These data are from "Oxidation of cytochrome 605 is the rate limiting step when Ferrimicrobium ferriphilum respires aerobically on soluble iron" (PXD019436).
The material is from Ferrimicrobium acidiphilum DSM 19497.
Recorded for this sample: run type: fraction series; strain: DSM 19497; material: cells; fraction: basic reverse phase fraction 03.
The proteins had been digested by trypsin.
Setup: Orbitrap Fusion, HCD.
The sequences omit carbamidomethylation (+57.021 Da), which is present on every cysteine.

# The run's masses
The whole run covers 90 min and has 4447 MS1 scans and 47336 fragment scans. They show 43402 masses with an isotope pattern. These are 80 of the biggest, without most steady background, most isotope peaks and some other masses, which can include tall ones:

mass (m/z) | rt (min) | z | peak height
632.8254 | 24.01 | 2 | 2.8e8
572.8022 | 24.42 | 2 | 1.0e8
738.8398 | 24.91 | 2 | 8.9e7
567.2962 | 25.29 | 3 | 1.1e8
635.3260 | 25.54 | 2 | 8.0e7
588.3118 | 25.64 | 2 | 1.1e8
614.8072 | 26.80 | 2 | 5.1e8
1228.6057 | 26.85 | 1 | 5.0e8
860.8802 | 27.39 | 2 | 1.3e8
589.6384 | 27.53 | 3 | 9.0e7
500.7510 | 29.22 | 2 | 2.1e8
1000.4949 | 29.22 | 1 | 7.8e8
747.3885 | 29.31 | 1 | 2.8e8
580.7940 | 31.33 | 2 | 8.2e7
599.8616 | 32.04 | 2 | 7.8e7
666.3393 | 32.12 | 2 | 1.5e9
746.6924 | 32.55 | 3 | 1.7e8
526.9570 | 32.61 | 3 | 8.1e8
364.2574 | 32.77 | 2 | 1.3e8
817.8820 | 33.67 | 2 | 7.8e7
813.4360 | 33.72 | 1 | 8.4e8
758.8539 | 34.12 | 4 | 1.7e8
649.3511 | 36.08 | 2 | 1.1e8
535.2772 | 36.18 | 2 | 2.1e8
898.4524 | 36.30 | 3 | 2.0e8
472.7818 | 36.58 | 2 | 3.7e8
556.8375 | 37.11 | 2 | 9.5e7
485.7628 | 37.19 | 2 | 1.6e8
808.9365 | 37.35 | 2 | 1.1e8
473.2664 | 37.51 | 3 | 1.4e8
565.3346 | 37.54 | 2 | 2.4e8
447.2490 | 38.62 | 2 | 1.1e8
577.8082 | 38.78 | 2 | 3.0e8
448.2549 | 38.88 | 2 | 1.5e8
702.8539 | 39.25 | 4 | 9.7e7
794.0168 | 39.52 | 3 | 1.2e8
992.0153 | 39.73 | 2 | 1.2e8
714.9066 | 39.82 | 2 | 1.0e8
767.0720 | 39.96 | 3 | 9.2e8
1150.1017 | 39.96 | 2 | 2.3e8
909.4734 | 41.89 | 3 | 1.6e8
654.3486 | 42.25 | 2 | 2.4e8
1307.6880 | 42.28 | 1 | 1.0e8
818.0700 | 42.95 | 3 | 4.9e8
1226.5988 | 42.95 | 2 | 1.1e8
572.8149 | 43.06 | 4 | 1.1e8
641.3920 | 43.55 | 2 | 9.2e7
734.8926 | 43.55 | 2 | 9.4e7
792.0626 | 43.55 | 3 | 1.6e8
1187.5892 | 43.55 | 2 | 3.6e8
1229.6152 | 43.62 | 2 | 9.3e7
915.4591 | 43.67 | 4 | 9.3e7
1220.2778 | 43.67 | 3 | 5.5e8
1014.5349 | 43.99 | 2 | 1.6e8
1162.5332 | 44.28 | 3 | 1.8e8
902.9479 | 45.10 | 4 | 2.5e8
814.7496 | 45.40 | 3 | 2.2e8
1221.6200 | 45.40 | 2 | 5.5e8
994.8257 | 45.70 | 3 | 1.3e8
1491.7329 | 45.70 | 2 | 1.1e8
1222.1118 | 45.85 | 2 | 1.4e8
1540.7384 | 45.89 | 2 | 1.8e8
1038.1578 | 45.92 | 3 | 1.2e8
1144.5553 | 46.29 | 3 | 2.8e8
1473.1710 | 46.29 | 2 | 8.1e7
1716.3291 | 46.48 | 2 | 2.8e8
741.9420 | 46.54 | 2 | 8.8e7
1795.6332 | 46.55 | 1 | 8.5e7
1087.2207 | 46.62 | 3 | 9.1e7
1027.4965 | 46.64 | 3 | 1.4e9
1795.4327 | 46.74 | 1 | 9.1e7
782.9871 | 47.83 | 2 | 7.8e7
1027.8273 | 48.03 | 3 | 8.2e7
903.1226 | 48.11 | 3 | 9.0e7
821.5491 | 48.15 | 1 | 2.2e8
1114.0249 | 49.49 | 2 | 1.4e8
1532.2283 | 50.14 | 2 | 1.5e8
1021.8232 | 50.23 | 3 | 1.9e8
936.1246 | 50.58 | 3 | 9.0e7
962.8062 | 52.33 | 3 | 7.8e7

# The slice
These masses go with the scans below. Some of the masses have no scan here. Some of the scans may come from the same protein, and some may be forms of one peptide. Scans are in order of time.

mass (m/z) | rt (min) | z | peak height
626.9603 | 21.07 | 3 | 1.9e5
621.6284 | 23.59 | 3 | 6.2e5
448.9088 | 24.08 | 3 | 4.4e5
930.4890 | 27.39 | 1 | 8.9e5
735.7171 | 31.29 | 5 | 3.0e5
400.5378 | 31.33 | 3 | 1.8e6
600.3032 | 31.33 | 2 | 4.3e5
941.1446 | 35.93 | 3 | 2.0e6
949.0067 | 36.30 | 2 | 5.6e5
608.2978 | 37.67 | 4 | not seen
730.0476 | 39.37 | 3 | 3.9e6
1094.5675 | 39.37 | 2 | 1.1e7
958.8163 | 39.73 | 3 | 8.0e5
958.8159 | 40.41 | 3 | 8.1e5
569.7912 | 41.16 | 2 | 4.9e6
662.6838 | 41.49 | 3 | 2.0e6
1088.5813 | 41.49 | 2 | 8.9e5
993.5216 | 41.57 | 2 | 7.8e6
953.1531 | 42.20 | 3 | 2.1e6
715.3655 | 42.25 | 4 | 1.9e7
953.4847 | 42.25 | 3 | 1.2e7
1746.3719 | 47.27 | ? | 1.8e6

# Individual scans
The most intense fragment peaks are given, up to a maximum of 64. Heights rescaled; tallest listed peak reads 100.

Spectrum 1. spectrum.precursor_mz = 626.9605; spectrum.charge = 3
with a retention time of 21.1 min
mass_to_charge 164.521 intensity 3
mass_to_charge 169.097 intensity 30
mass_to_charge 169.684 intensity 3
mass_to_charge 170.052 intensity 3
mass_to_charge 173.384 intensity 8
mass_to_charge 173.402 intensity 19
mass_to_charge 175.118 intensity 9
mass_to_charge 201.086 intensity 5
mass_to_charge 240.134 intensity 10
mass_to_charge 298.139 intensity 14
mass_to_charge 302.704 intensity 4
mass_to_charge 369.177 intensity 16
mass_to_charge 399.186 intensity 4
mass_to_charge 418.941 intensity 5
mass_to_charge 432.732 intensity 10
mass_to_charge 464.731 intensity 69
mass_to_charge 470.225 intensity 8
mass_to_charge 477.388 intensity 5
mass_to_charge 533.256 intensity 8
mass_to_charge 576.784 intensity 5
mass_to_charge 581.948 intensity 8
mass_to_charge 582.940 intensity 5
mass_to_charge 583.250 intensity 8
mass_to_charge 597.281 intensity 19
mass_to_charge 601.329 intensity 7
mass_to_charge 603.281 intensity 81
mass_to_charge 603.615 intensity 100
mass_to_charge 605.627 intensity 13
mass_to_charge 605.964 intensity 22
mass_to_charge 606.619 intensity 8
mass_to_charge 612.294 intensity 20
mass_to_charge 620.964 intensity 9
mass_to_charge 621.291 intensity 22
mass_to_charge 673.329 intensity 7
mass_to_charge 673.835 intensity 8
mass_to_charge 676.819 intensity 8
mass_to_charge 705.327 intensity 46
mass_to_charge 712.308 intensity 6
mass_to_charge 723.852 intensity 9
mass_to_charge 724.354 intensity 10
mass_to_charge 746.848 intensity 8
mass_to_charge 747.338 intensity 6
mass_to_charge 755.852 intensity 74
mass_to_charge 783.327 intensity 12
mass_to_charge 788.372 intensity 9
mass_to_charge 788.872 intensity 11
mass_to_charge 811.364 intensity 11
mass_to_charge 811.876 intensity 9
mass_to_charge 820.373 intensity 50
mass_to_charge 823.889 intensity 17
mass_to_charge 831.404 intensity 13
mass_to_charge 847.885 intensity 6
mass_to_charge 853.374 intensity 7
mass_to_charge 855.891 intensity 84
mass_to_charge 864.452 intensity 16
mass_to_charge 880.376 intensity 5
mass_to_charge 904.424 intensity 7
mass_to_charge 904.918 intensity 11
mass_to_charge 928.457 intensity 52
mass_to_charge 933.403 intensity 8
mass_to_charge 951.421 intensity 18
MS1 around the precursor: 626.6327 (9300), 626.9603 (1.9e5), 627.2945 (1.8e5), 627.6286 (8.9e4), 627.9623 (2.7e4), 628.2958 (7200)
Suggested sequence: APAQ(+0.98)TGQ(+0.98)ASHPPM(+15.99)TPVDR
Match confidence: 90%
Peak annotations:
* 603.615 = y17 3+ iso1
* 855.891 = y16 2+
* 603.281 = y17 3+
* 755.852 = y14 2+
* 464.731 = y8 2+
* 928.457 = y8
* 820.373 = y15 2+
* 705.327 = y13 2+
* 169.097 = b2
* 605.964 = p-CH4SO 3+ iso1
* 621.291 = p-NH3 3+
* 612.294 = y11 2+
* 951.421 = b10
* 823.889 = y16-CH4SO 2+
* 864.452 = y8-CH4SO
* 369.177 = b4
* 298.139 = int. PAQ(+0.98)
* 605.627 = p-CH4SO 3+
* 831.404 = y7
* 811.364 = y15-H2O 2+
* 904.918 = y17 2+ iso1
* 788.872 = y15-CH4SO 2+ iso1
* 240.134 = b3
* 724.354 = y14-CH4SO 2+ iso1
* 432.732 = y8-CH4SO 2+
* 788.372 = y15-CH4SO 2+
* 723.852 = y14-CH4SO 2+
* 175.118 = y1
* 673.835 = y13-CH4SO 2+ iso1
* 470.225 = b5
* 676.819 = y12 2+
* 533.256 = y9 2+
* 933.403 = b10-H2O
* 746.848 = y14-H2O 2+
* 904.424 = y17 2+
* 673.329 = y13-CH4SO 2+
* 747.338 = y14-NH3 2+
* 201.086 = int. AQ(+0.98)
* 399.186 = int. PAQ(+0.98)T

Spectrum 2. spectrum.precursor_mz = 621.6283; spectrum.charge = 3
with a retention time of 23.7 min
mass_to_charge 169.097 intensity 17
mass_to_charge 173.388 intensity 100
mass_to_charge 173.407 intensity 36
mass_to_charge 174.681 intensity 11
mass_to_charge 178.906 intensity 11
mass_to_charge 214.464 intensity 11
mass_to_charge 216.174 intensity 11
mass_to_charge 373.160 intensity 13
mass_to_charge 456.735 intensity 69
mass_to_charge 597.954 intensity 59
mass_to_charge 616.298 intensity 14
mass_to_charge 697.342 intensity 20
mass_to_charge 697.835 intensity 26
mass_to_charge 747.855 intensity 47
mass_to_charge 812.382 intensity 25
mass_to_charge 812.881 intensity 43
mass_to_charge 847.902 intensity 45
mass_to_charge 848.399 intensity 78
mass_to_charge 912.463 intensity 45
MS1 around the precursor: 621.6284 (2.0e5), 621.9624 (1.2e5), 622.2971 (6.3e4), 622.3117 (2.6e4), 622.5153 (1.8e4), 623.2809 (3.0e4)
Relative to scan 1, the neutral mass is about 16.00 Da lighter. Recurring here: scan 1's b2. Shifted by that mass, divided by the ion's charge: that scan's y8 to 912.463, y8 2+ to 456.735, y13 2+ to 697.342, y14 2+ to 747.855, y15 2+ to 812.382.
Suggested sequence: APAQ(+0.98)TGQ(+0.98)ASHPPMTPVDR
Match confidence: 90%
Peak annotations:
* 848.399 = y16 2+ iso1
* 456.735 = y8 2+
* 597.954 = y17 3+
* 747.855 = y14 2+
* 912.463 = y8
* 847.902 = y16 2+
* 812.881 = y15 2+ iso1
* 812.382 = y15 2+
* 697.342 = y13 2+
* 169.097 = b2

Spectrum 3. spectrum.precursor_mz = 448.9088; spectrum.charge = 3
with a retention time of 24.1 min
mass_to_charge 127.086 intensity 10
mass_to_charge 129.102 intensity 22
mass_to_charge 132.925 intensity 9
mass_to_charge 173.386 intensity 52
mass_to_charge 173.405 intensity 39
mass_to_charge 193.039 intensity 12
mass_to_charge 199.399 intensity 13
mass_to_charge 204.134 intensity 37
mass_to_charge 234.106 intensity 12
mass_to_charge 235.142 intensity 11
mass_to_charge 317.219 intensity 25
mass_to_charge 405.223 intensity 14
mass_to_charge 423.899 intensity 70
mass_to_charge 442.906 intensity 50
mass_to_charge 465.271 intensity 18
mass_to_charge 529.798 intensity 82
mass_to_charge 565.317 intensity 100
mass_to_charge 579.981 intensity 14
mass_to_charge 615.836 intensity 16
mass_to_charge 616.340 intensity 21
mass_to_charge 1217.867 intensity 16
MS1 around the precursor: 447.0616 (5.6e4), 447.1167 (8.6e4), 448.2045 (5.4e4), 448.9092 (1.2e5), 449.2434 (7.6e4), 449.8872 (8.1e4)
Suggested sequence: GGTAEDRQ(+0.98)VILGK
Match confidence: 90%
Peak annotations:
* 565.317 = y10 2+
* 529.798 = y9 2+
* 442.906 = p-H2O 3+
* 204.134 = y2
* 317.219 = y3
* 129.102 = y1-H2O
* 616.340 = y11 2+ iso1
* 465.271 = y8 2+
* 615.836 = y11 2+

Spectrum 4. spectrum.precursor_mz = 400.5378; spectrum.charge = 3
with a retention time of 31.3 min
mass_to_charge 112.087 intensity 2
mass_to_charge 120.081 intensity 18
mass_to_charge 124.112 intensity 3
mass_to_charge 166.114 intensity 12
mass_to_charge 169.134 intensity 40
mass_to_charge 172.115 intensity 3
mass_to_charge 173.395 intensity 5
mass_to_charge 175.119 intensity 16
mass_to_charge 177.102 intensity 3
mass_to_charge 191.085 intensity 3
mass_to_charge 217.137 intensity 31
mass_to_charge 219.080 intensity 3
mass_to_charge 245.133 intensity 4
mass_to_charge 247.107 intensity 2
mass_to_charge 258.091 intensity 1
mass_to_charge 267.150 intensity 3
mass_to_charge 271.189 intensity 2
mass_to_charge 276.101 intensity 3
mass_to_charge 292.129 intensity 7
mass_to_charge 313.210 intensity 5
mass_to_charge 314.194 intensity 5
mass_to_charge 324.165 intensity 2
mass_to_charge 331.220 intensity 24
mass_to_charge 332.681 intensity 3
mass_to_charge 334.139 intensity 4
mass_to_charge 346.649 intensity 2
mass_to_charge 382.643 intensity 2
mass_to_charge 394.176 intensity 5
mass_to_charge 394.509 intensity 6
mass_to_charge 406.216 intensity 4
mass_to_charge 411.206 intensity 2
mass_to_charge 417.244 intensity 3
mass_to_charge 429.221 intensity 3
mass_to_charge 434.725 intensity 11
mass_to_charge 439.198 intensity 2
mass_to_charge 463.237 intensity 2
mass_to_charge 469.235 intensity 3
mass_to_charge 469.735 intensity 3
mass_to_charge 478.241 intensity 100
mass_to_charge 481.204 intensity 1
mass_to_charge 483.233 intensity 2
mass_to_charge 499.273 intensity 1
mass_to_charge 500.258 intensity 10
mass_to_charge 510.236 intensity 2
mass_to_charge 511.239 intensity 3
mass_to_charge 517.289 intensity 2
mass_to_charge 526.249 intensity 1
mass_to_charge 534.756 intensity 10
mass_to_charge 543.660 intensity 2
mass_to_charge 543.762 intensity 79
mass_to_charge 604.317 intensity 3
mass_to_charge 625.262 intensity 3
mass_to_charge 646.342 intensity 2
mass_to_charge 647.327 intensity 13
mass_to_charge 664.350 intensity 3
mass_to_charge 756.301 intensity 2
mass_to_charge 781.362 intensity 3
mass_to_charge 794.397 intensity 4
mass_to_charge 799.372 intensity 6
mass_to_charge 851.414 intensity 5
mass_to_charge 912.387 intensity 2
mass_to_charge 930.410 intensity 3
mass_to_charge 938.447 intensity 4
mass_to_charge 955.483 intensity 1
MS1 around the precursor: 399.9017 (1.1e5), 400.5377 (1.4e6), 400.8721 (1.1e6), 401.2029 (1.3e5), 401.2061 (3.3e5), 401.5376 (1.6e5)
Suggested sequence: IMSGFFADRR
Match confidence: 99%
Peak annotations:
* 478.241 = y8 2+
* 543.762 = y9 2+
* 217.137 = a2
* 331.220 = y2
* 120.081 = F immonium
* 175.119 = y1
* 647.327 = y5-NH3
* 166.114 = y2 2+
* 434.725 = y7 2+
* 534.756 = y9-H2O 2+
* 500.258 = y4-NH3
* 292.129 = int. SGF
* 313.210 = y2-H2O
* 851.414 = y7-NH3
* 314.194 = y2-NH3
* 406.216 = y6 2+
* 938.447 = y8-NH3
* 245.133 = b2
* 794.397 = y6-NH3
* 334.139 = int. FAD
* 469.735 = y8-NH3 2+
* 332.681 = y5 2+
* 276.101 = int. MSG
* 664.350 = y5
* 191.085 = int. MS-CO
* 469.235 = y8-H2O 2+
* 429.221 = y3-NH3
* 219.080 = int. MS
* 112.087 = R-NH3 immonium
* 439.198 = int. SGFF
* 646.342 = y5-H2O
* 517.289 = y4
* 324.165 = y5-NH3 2+
* 499.273 = y4-H2O
* 955.483 = y8
* 258.091 = int. MSG-H2O

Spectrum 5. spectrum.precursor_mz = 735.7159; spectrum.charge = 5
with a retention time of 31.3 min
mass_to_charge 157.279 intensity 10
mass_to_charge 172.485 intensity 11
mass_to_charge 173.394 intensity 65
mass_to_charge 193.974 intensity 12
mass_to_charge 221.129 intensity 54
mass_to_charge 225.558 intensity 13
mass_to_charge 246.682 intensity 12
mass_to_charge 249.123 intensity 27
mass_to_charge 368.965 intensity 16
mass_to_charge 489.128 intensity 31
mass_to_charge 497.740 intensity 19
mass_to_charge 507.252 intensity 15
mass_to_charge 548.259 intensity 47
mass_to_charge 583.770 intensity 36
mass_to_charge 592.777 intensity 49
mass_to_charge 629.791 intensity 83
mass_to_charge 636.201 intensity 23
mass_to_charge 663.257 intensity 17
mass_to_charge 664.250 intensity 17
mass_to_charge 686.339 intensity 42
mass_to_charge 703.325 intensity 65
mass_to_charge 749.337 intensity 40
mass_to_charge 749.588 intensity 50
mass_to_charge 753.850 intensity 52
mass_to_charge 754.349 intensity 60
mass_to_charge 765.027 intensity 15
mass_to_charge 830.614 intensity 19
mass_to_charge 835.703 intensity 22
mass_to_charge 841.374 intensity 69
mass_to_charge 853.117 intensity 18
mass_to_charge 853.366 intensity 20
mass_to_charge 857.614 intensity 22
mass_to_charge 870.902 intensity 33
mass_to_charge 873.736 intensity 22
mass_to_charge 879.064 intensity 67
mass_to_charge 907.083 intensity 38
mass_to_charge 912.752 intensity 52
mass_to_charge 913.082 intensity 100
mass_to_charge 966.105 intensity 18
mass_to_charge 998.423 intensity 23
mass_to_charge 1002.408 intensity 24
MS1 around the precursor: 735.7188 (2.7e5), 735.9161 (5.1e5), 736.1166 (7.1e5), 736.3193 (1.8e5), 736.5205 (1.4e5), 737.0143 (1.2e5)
Suggested sequence: TFCQSGPCTIN(+0.98)NAHN(+0.98)TESFTFYTGNHPHNYR
Match confidence: 20%
Other contenders: TFCQSGPCTINN(+0.98)AHN(+0.98)TESFTFYTGNHPHNYR (prob. 20%); TFCQSGPCTIN(+0.98)N(+0.98)AHNTESFTFYTGNHPHNYR (prob. 20%); TFCQSGPCTIN(+0.98)NAHNTESFTFYTGNHPHNYR picked at isotope +1 (prob. 10%)
Peak annotations (best match):
* 913.082 = y23 3+
* 629.791 = y10 2+
* 703.325 = y11 2+
* 754.349 = y12 2+ iso1
* 221.129 = a2
* 753.850 = y12 2+
* 548.259 = y9 2+
* 686.339 = y5
* 870.902 = y14 2+
* 249.123 = b2
* 1002.408 = b18-H2O 2+
* 497.740 = y8 2+
* 663.257 = b6-H2O

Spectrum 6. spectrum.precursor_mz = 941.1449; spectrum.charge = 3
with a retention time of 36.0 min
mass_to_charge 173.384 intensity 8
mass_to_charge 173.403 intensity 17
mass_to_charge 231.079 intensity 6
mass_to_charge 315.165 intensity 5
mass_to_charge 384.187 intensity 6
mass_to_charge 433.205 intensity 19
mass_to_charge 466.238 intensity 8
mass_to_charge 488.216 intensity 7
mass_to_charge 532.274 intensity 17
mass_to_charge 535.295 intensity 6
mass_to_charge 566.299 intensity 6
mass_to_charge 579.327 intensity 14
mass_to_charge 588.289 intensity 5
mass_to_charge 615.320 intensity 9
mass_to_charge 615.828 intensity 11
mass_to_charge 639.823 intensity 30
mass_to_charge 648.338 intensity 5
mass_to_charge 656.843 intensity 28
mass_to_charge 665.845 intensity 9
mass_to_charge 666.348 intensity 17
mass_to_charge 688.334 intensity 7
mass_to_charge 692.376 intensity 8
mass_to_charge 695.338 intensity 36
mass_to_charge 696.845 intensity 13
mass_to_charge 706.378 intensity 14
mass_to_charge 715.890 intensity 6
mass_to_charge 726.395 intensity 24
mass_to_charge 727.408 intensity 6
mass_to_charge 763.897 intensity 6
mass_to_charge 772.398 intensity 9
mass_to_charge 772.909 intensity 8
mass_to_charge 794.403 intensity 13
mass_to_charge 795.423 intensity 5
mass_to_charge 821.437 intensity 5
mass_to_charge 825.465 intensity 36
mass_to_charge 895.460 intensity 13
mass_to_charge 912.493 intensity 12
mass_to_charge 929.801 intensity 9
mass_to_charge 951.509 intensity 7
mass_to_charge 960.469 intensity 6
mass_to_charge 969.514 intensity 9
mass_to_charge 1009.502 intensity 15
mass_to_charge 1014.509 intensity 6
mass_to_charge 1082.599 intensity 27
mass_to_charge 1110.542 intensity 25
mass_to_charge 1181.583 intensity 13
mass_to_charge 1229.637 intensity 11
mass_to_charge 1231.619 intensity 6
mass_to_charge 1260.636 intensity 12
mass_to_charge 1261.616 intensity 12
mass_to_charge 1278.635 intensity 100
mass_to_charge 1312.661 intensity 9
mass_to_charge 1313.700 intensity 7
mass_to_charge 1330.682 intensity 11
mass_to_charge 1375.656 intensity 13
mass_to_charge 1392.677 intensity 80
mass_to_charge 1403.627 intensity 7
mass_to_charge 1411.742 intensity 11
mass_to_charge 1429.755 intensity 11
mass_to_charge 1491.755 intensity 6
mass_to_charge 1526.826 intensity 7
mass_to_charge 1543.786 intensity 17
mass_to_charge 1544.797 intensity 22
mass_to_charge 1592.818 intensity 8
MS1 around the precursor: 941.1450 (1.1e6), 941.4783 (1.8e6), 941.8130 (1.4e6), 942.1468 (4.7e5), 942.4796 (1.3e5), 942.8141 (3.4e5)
Suggested sequence: VTHQLFVSGLM(+15.99)TVNPATNTVYVNN(+0.98)GK
Match confidence: 85%
Other contenders: VTHQLFVSGLM(+15.99)TVNPATNTVYVN(+0.98)NGK (prob. 15%)
Peak annotations (best match):
* 1278.635 = y12
* 1392.677 = y13
* 825.465 = b7
* 695.338 = y6
* 639.823 = y12 2+
* 656.843 = b12-H2O 2+
* 1082.599 = b10
* 1110.542 = y10
* 726.395 = b6
* 1544.797 = b14 iso1
* 433.205 = y4
* 532.274 = y5
* 1543.786 = b14
* 1009.502 = y9
* 579.327 = b5
* 706.378 = b13-H2O 2+
* 1375.656 = y13-NH3
* 696.845 = y13 2+
* 895.460 = y8
* 794.403 = y7
* 1181.583 = y11
* 912.493 = b8
* 1261.616 = y12-NH3
* 1260.636 = y12-H2O
* 1429.755 = b13
* 1411.742 = b13-H2O
* 1330.682 = b12
* 1229.637 = b11
* 969.514 = b9
* 665.845 = b12 2+
* 772.398 = b14 2+
* 1312.661 = b12-H2O
* 615.320 = b11 2+
* 466.238 = b4
* 1592.818 = y15
* 688.334 = y13-NH3 2+
* 951.509 = b9-H2O
* 1491.755 = y14
* 763.897 = b14-NH3 2+
* 1014.509 = b19 2+
* 384.187 = int. NPAT
* 315.165 = int. TVN

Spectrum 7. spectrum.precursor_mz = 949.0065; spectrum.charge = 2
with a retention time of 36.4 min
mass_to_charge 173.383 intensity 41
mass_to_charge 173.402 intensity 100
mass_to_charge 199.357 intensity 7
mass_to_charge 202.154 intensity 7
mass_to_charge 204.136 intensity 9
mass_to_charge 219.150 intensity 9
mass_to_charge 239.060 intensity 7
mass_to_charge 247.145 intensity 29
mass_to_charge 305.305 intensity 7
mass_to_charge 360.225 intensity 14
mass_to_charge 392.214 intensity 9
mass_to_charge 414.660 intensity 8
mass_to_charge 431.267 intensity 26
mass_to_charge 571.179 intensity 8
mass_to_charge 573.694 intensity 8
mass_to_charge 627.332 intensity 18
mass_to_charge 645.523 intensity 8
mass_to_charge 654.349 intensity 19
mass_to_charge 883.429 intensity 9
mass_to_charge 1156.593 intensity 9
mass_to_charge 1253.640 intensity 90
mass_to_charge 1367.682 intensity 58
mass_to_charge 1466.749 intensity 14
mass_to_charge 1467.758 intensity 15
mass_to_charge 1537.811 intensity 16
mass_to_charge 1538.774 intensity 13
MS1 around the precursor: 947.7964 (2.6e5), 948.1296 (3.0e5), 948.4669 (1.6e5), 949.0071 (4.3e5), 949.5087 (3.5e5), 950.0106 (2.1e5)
Suggested sequence: VFIAVNPSTNTVYVTSGK
Match confidence: 99%
Peak annotations:
* 1253.640 = y12
* 1367.682 = y13
* 247.145 = b2
* 431.267 = b4
* 654.349 = y6
* 627.332 = y12 2+
* 1537.811 = y15
* 1467.758 = y14 iso1
* 360.225 = b3
* 1466.749 = y14
* 219.150 = a2
* 1156.593 = y11
* 392.214 = y4
* 204.136 = y2

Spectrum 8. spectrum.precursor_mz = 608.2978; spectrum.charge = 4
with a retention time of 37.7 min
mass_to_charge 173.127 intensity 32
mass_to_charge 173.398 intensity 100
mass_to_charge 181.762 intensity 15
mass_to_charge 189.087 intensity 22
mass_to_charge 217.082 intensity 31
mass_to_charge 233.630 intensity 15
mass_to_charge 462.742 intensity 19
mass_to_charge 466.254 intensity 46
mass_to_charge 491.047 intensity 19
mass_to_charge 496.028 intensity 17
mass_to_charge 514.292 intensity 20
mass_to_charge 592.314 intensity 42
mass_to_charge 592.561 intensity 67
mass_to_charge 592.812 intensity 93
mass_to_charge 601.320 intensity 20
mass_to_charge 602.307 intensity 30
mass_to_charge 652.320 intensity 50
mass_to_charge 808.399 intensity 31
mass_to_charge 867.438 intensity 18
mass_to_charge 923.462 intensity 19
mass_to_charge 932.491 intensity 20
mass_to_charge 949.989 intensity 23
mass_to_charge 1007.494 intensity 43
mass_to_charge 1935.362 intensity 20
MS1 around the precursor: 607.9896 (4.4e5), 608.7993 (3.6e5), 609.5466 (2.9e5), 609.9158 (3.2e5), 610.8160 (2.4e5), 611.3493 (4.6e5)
Suggested sequence: SESIDFGSVTHFTVGTLGEPGHR
Match confidence: 90%
Peak annotations:
* 652.320 = y6
* 466.254 = y4
* 1007.494 = y19 2+
* 217.082 = b2
* 949.989 = y18 2+
* 189.087 = a2
* 923.462 = y9
* 867.438 = y17-H2O 2+
* 233.630 = y4 2+

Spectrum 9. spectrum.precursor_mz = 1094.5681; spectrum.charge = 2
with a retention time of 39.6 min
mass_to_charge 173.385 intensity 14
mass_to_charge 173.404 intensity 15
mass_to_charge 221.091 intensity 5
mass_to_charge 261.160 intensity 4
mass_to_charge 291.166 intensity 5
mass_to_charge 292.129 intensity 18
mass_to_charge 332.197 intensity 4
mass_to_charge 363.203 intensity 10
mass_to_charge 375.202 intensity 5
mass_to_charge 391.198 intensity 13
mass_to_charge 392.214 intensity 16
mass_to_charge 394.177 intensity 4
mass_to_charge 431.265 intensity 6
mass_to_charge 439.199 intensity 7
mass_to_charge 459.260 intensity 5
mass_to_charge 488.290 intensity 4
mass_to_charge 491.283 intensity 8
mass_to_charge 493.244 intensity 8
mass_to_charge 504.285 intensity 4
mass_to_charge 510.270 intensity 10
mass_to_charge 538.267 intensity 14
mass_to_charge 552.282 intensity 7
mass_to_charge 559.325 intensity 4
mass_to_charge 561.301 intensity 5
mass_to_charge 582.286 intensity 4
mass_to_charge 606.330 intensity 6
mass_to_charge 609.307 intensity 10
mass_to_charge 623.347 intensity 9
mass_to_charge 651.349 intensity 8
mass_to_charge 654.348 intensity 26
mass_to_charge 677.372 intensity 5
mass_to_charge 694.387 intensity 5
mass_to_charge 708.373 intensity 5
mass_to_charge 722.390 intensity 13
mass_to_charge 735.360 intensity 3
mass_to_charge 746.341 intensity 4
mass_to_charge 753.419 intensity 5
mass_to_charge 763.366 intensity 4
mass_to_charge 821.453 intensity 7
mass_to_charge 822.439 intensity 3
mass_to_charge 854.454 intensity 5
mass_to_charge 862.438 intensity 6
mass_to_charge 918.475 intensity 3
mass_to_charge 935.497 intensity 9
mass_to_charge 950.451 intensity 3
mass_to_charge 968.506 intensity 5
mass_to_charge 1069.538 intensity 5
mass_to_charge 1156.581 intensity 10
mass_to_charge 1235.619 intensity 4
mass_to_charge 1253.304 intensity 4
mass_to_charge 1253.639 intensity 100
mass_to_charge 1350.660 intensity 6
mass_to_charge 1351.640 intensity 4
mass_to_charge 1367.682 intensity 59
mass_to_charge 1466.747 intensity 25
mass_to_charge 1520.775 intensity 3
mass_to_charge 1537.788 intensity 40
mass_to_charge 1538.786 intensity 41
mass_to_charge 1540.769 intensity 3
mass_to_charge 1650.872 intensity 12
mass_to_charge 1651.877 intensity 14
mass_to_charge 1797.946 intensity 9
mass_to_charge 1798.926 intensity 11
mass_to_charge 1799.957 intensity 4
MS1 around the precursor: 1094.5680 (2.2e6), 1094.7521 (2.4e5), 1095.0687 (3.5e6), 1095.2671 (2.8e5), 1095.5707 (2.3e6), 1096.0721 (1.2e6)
Against scan 7, the neutral mass is about 291.12 Da heavier. Recurring here: that scan's y4, y6, y11, y12, y13, y14 and y15. Moved by the same mass: that scan's b2 to 538.267 (b5 here), b3 to 651.349 (b6 here), b4 to 722.390 (b7 here).
Suggested sequence: YGAVFIAVNPSTNTVYVTSGK
Match confidence: 99%
Peak annotations:
* 1253.639 = y12
* 1367.682 = y13
* 1538.786 = y15 iso1
* 1537.788 = y15
* 654.348 = y6
* 1466.747 = y14
* 292.129 = b3
* 392.214 = y4
* 1651.877 = y16 iso1
* 538.267 = b5
* 722.390 = b7
* 391.198 = b4
* 1650.872 = y16
* 1156.581 = y11
* 510.270 = a5
* 363.203 = a4
* 1797.946 = y17
* 935.497 = b9
* 491.283 = y5
* 651.349 = b6
* 821.453 = b8
* 431.265 = int. AVFI
* 1350.660 = y13-NH3
* 854.454 = y8
* 291.166 = y3
* 968.506 = y9
* 375.202 = int. GAVF
* 221.091 = b2
* 753.419 = y7
* 1235.619 = y12-H2O
* 332.197 = int. FIA
* 261.160 = int. FI
* 918.475 = b9-NH3
* 1520.775 = y15-NH3

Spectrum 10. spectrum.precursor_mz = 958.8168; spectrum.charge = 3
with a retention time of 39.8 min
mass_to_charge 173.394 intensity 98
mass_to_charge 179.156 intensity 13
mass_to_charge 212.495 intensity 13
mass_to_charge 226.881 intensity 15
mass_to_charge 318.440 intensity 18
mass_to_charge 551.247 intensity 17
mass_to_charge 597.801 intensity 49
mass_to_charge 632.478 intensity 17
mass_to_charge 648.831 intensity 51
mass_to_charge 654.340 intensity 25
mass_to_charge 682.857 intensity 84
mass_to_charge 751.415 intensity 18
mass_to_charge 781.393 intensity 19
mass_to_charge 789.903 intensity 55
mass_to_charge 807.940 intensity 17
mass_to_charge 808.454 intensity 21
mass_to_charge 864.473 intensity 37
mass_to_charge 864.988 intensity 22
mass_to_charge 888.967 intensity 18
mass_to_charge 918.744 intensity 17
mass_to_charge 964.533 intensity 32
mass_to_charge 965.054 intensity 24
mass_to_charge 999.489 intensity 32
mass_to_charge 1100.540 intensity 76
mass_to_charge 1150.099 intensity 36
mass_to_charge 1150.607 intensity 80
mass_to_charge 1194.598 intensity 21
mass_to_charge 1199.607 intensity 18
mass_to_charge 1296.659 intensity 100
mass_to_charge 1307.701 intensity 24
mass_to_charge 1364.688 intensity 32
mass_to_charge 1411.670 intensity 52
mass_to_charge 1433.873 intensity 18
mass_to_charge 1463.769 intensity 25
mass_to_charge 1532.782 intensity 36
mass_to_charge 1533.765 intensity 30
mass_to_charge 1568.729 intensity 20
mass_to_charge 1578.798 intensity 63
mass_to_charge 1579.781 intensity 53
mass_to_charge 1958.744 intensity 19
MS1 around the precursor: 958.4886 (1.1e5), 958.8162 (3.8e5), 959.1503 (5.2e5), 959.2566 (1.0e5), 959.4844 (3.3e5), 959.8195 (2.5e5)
Suggested sequence: VTHTLHVDSFGLGVDPVTGM(+15.99)LYVTN(+0.98)GK
Match confidence: 65%
Peak annotations:
* 1296.659 = y12
* 682.857 = b13 2+
* 1100.540 = y10
* 1578.798 = b15
* 789.903 = b15 2+
* 1411.670 = y13
* 648.831 = y12 2+
* 597.801 = b11 2+
* 999.489 = y9
* 1364.688 = b13
* 654.340 = b12 2+
* 1463.769 = b14
* 1194.598 = b11
* 1199.607 = y11

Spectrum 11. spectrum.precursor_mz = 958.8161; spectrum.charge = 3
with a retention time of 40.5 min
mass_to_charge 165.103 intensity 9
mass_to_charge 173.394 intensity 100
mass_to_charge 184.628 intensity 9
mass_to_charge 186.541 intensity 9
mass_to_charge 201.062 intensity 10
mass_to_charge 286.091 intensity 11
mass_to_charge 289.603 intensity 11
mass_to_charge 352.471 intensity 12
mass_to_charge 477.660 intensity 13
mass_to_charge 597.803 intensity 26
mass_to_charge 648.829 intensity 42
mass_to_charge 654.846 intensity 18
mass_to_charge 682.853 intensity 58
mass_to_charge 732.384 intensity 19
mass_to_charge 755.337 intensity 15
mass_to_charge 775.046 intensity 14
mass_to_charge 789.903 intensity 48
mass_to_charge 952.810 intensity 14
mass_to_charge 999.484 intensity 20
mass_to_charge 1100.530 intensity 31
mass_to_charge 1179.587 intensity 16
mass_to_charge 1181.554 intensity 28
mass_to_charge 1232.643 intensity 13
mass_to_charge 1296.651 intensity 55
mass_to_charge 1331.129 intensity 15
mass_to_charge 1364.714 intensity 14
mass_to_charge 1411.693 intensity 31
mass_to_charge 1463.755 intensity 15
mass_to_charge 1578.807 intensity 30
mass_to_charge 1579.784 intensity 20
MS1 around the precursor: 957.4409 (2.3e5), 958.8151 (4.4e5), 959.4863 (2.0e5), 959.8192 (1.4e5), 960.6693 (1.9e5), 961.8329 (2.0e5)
Suggested sequence: VTHTLHVDSFGLGVDPVTGM(+15.99)LYVTN(+0.98)GK
Match confidence: 45%
Peak annotations:
* 682.853 = b13 2+
* 1296.651 = y12
* 789.903 = b15 2+
* 648.829 = y12 2+
* 1100.530 = y10
* 1411.693 = y13
* 1578.807 = b15
* 597.803 = b11 2+
* 999.484 = y9
* 732.384 = b14 2+
* 1463.755 = b14
* 1364.714 = b13
* 952.810 = p-H2O 3+

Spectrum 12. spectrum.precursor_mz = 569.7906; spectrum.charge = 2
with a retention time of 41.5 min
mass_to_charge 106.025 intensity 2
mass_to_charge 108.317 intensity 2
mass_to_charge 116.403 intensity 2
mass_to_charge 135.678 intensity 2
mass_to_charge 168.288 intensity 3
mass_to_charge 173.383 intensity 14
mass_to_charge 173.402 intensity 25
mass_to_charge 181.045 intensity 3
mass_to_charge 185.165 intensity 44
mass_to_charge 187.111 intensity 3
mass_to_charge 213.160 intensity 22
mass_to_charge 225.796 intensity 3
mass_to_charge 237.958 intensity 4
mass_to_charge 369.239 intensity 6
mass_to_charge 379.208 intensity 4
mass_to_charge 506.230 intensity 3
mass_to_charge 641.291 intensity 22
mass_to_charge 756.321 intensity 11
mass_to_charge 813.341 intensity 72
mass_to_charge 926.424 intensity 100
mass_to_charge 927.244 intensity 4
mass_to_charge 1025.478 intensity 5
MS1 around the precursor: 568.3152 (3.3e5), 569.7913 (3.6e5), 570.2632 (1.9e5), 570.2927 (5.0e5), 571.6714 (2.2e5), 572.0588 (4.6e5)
Suggested sequence: LVIGDMMFGR
Match confidence: 99%
Peak annotations:
* 926.424 = y8
* 813.341 = y7
* 185.165 = a2
* 213.160 = b2
* 641.291 = y5
* 756.321 = y6
* 379.208 = y3

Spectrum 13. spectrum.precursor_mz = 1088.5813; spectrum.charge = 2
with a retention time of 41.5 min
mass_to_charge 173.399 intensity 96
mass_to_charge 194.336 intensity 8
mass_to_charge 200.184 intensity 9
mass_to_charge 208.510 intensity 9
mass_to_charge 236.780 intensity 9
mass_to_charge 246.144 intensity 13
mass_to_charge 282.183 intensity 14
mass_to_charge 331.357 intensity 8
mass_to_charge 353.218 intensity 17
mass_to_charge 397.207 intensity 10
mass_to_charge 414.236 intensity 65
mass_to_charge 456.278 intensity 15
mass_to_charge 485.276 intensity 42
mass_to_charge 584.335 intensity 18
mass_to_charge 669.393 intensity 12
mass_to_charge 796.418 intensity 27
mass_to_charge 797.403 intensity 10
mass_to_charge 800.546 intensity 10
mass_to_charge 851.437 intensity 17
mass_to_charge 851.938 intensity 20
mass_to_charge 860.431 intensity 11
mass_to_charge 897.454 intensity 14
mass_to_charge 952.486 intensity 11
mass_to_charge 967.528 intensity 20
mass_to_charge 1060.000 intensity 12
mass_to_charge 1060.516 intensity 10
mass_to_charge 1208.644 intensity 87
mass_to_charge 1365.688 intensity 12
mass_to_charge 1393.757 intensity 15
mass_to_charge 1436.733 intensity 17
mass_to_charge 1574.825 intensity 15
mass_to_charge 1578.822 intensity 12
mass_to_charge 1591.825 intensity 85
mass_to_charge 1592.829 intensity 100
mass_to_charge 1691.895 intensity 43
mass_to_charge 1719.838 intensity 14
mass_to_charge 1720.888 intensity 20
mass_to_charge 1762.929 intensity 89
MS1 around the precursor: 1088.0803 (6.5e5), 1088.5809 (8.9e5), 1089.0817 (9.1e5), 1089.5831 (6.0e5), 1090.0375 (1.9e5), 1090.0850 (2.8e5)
Suggested sequence: AVSLLNAAAGNGIAHTMVAPALN
Match confidence: 90%
Peak annotations:
* 1592.829 = b17
* 1762.929 = b19
* 414.236 = y4
* 1691.895 = b18
* 485.276 = y5
* 584.335 = y6
* 353.218 = b4-H2O
* 1436.733 = y15
* 1574.825 = b17-H2O
* 282.183 = int. PAL
* 246.144 = y2
* 1365.688 = y14
* 1578.822 = y17
* 669.393 = b7
* 397.207 = y4-NH3

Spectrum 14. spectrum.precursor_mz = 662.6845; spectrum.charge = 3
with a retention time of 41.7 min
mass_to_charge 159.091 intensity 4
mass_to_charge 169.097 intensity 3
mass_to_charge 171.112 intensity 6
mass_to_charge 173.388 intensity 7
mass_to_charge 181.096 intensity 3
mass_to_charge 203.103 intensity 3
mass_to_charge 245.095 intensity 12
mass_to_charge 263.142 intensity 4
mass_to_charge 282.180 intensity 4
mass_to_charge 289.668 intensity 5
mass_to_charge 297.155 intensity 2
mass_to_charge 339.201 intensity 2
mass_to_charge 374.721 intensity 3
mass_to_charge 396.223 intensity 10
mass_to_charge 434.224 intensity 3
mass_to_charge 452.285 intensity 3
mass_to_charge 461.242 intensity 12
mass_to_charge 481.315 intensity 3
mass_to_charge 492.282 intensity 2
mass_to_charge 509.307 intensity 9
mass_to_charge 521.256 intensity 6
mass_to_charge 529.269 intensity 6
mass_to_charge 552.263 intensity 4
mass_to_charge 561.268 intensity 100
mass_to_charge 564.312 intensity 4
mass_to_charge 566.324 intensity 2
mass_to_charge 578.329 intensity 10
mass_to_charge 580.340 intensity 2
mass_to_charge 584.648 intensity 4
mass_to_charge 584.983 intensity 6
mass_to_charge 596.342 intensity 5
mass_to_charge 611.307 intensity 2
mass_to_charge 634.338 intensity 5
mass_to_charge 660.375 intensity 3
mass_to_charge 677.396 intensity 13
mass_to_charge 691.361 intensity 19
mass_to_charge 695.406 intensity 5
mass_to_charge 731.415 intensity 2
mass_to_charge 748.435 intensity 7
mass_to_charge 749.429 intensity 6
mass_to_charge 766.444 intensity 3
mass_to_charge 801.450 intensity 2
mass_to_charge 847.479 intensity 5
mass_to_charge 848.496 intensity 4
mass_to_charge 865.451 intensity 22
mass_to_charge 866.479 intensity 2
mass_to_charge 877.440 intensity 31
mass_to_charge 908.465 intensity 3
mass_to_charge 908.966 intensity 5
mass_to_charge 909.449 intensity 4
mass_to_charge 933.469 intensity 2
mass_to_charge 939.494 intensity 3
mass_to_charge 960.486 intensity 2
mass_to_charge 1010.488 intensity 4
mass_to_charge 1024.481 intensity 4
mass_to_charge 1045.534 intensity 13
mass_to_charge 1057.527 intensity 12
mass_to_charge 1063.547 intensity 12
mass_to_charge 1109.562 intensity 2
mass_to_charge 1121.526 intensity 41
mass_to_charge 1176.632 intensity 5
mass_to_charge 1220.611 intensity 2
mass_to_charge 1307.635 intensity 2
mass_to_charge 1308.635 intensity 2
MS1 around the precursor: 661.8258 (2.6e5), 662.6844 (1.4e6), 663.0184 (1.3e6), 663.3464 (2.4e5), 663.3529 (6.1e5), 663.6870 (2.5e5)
Suggested sequence: VAPALNLSVPM(+15.99)WGLSGTEK
Match confidence: 98%
Peak annotations:
* 561.268 = y10 2+
* 1121.526 = y10
* 877.440 = y8
* 691.361 = y7
* 1057.527 = y10-CH4SO
* 245.095 = int. PM(+15.99)
* 396.223 = int. PALN
* 509.307 = int. PALNL
* 748.435 = b8-H2O
* 521.256 = y5
* 749.429 = b8-NH3
* 171.112 = b2
* 529.269 = y10-CH4SO 2+
* 596.342 = int. PALNLS
* 634.338 = y6
* 908.966 = y17 2+ iso1
* 159.091 = W immonium
* 1024.481 = y9
* 848.496 = b9-NH3
* 282.180 = int. PAL
* 552.263 = y10-H2O 2+
* 908.465 = y17 2+
* 434.224 = y4
* 169.097 = int. AP
* 452.285 = b5
* 766.444 = b8
* 339.201 = b4
* 566.324 = b6
* 1220.611 = y11
* 1308.635 = y12 iso1
* 1307.635 = y12

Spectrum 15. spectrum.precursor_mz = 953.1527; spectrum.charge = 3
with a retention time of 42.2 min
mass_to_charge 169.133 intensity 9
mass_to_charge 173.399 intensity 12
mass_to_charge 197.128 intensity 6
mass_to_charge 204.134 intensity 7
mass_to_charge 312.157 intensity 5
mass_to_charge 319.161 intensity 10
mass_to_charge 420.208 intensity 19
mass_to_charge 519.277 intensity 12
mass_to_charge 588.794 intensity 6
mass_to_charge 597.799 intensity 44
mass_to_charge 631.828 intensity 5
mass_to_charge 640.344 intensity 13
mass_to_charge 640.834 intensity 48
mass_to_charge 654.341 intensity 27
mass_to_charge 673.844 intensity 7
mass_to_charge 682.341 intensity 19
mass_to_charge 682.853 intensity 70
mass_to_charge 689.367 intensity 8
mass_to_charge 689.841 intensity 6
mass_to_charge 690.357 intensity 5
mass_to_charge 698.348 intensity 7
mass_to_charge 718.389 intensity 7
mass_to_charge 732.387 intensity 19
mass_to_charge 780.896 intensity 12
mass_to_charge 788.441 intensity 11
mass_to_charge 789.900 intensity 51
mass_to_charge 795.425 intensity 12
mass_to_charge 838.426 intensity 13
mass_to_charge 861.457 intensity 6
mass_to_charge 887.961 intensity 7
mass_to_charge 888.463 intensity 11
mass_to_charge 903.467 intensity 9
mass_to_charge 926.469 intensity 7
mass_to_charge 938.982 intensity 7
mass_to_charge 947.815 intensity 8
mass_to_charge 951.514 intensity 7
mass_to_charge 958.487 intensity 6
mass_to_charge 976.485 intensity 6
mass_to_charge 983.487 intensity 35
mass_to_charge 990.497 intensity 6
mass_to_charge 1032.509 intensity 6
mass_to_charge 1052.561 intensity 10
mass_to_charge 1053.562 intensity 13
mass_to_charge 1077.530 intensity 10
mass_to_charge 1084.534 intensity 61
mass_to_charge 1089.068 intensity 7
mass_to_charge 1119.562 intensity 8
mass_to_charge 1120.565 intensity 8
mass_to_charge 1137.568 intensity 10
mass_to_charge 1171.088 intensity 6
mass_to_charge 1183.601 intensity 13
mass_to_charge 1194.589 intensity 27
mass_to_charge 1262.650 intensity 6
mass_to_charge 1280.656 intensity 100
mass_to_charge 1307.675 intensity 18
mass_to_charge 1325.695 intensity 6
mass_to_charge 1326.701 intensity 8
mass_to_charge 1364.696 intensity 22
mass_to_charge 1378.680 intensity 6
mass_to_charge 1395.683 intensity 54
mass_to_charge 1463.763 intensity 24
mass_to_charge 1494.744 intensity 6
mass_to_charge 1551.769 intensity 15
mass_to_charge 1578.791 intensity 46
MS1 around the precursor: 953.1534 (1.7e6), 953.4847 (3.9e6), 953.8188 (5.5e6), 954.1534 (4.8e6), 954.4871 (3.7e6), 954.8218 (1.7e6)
Suggested sequence: VTHTLHVDSFGLGVDPVTGMLYVTNGK
Match confidence: 99%
Peak annotations:
* 682.853 = b13 2+
* 789.900 = b15 2+
* 1578.791 = b15
* 597.799 = b11 2+
* 1194.589 = b11
* 654.341 = b12 2+
* 1463.763 = b14
* 1364.696 = b13
* 732.387 = b14 2+
* 1307.675 = b12
* 640.344 = y12 2+
* 838.426 = b16 2+
* 780.896 = b15-H2O 2+
* 788.441 = b7
* 888.463 = b17 2+ iso1
* 1137.568 = b10
* 903.467 = b8
* 169.133 = int. PV-CO
* 1120.565 = b10-H2O iso1
* 689.367 = b6
* 1119.562 = b10-H2O
* 204.134 = y2
* 887.961 = b17 2+
* 673.844 = b13-H2O 2+
* 990.497 = b9
* 1262.650 = y12-NH3
* 197.128 = int. PV
* 588.794 = b11-H2O 2+
* 1032.509 = b20 2+
* 312.157 = int. VDP
* 631.828 = y12-NH3 2+

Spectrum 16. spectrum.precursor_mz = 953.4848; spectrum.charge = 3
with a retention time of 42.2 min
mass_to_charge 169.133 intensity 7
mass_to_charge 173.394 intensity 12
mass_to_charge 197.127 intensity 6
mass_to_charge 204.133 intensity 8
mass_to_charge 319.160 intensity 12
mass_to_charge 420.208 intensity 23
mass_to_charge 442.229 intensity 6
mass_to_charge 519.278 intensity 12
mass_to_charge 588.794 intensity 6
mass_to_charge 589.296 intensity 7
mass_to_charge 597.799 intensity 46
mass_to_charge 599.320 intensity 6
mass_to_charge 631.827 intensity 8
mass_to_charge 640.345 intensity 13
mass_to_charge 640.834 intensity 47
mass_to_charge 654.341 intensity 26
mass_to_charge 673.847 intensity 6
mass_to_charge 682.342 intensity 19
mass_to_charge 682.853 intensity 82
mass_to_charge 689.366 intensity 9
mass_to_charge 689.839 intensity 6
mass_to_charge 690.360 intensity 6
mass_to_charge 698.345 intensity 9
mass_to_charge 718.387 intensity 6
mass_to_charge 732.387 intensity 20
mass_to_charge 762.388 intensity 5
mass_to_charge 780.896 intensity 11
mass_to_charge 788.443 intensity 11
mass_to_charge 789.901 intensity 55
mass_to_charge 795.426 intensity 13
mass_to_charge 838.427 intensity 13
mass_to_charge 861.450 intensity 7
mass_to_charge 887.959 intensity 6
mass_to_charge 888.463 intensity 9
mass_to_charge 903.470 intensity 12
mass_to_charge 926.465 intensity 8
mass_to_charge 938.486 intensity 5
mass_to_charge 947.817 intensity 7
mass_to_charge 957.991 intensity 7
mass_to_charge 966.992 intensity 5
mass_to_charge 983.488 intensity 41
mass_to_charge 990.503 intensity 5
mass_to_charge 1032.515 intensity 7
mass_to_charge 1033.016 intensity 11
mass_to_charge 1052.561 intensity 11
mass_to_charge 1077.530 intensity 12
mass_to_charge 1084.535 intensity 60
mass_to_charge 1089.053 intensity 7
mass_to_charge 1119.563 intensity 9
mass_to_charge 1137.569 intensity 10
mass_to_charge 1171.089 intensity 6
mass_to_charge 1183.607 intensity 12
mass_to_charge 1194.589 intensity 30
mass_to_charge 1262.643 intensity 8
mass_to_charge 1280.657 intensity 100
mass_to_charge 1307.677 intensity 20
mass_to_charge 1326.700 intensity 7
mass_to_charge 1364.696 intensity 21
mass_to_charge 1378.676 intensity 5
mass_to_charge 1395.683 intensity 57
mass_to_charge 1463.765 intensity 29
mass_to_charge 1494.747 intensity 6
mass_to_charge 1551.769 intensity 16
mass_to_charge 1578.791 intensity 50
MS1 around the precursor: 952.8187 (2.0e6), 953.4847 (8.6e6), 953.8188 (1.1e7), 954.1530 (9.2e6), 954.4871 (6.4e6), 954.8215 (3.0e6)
Compared with scan 15, this peptide measures about 1.00 Da heavier. The peaks in common include that scan's b14, b14 2+, b15, b15 2+, b16 2+, b17 2+, b20 2+ and y2. Moved by the same mass, divided by the ion's charge: that scan's y12 2+ to 640.834.
Suggested sequence: VTHTLHVDSFGLGVDPVTGMLYVTN(+0.98)GK
Match confidence: 98%
Peak annotations:
* 1280.657 = y12
* 682.853 = b13 2+
* 1084.535 = y10
* 1395.683 = y13
* 789.901 = b15 2+
* 1578.791 = b15
* 640.834 = y12 2+
* 597.799 = b11 2+
* 983.488 = y9
* 1194.589 = b11
* 1463.765 = b14
* 654.341 = b12 2+
* 420.208 = y4
* 1364.696 = b13
* 1307.677 = b12
* 732.387 = b14 2+
* 682.342 = y6
* 1551.769 = y15
* 795.426 = y7
* 838.427 = b16 2+
* 519.278 = y5
* 319.160 = y3
* 903.470 = b8
* 1183.607 = y11
* 780.896 = b15-H2O 2+
* 788.443 = b7
* 1033.016 = b20 2+ iso1
* 1137.569 = b10
* 888.463 = b17 2+ iso1
* 1119.563 = b10-H2O
* 698.345 = y13 2+
* 204.133 = y2
* 631.827 = y12-H2O 2+
* 926.465 = y8
* 1262.643 = y12-H2O
* 1089.053 = b21 2+
* 1032.515 = b20 2+
* 957.991 = b19-H2O 2+
* 947.817 = p-NH3 3+
* 589.296 = b11-H2O 2+ iso1
* 861.450 = y17 2+
* 169.133 = int. PV-CO
* 197.127 = int. PV
* 887.959 = b17 2+
* 599.320 = int. PVTGML
* 673.847 = b13-H2O 2+
* 1494.747 = y14
* 588.794 = b11-H2O 2+
* 966.992 = b19 2+
* 938.486 = b18 2+
* 990.503 = b9

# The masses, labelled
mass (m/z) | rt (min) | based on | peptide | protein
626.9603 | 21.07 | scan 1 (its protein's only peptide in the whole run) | APAQ(+0.98)TGQ(+0.98)ASHPPM(+15.99)TPVDR | satP (rests on one peptide)
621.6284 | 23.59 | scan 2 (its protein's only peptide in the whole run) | APAQ(+0.98)TGQ(+0.98)ASHPPMTPVDR | satP (rests on one peptide)
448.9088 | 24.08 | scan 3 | GGTAEDRQ(+0.98)VILGK | ycgJ
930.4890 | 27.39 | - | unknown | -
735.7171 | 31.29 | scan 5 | TFCQSGPCTIN(+0.98)NAHN(+0.98)TESFTFYTGNHPHNYR (only a guess) | Uncharacterized protein (A0A0D8FU75), if the peptide is right
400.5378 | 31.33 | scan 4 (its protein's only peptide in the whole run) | IMSGFFADRR | Major facilitator superfamily protein (A0A0D8FUX4) (rests on one peptide)
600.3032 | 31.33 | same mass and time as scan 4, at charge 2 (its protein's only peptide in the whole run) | IMSGFFADRR | Major facilitator superfamily protein (A0A0D8FUX4) (rests on one peptide)
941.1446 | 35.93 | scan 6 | VTHQLFVSGLM(+15.99)TVNPATNTVYVNN(+0.98)GK (site uncertain) | YncE family protein (A0A0D8FUT1)
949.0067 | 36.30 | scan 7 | VFIAVNPSTNTVYVTSGK | YncE family protein (A0A0D8FUT1)
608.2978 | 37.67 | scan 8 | SESIDFGSVTHFTVGTLGEPGHR | Uncharacterized protein (A0A0D8FSH9)
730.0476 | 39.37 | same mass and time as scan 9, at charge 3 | YGAVFIAVNPSTNTVYVTSGK | YncE family protein (A0A0D8FUT1)
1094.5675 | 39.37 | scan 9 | YGAVFIAVNPSTNTVYVTSGK | YncE family protein (A0A0D8FUT1)
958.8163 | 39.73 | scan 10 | VTHTLHVDSFGLGVDPVTGM(+15.99)LYVTN(+0.98)GK (uncertain) | YncE family protein (A0A0D8FUT1), if the peptide is right
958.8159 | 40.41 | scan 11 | VTHTLHVDSFGLGVDPVTGM(+15.99)LYVTN(+0.98)GK (only a guess) | YncE family protein (A0A0D8FUT1), if the peptide is right
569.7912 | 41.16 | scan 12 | LVIGDMMFGR | ycgJ
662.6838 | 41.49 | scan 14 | VAPALNLSVPM(+15.99)WGLSGTEK | Uncharacterized protein (A0A0D8FU75)
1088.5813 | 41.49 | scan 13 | AVSLLNAAAGNGIAHTMVAPALN | Uncharacterized protein (A0A0D8FU75)
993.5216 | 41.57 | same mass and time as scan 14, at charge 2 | VAPALNLSVPM(+15.99)WGLSGTEK | Uncharacterized protein (A0A0D8FU75)
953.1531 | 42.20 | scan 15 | VTHTLHVDSFGLGVDPVTGMLYVTNGK | YncE family protein (A0A0D8FUT1)
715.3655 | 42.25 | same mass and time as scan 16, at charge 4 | VTHTLHVDSFGLGVDPVTGMLYVTN(+0.98)GK | YncE family protein (A0A0D8FUT1)
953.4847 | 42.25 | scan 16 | VTHTLHVDSFGLGVDPVTGMLYVTN(+0.98)GK | YncE family protein (A0A0D8FUT1)
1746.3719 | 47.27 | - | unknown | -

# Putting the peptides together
- Scans 3 and 12: 2 peptides of Putative methyltransferase YcgJ (ycgJ, A0A0D8FXX4). These scans cover residues 147-169 of its 240 residues.
- Scans 6, 7, 9, 15 and 16: 4 peptides of YncE family protein (FEAC_11740, A0A0D8FUT1). These scans cover residues 92-118, 138-158 and 263-288 of its 392 residues. Scans 10 and 11 may belong here too.
- Scans 13 and 14: 2 peptides of Uncharacterized protein (FEAC_24950, A0A0D8FU75). These scans cover residues 127-162 of its 226 residues. Scan 5 may belong here too.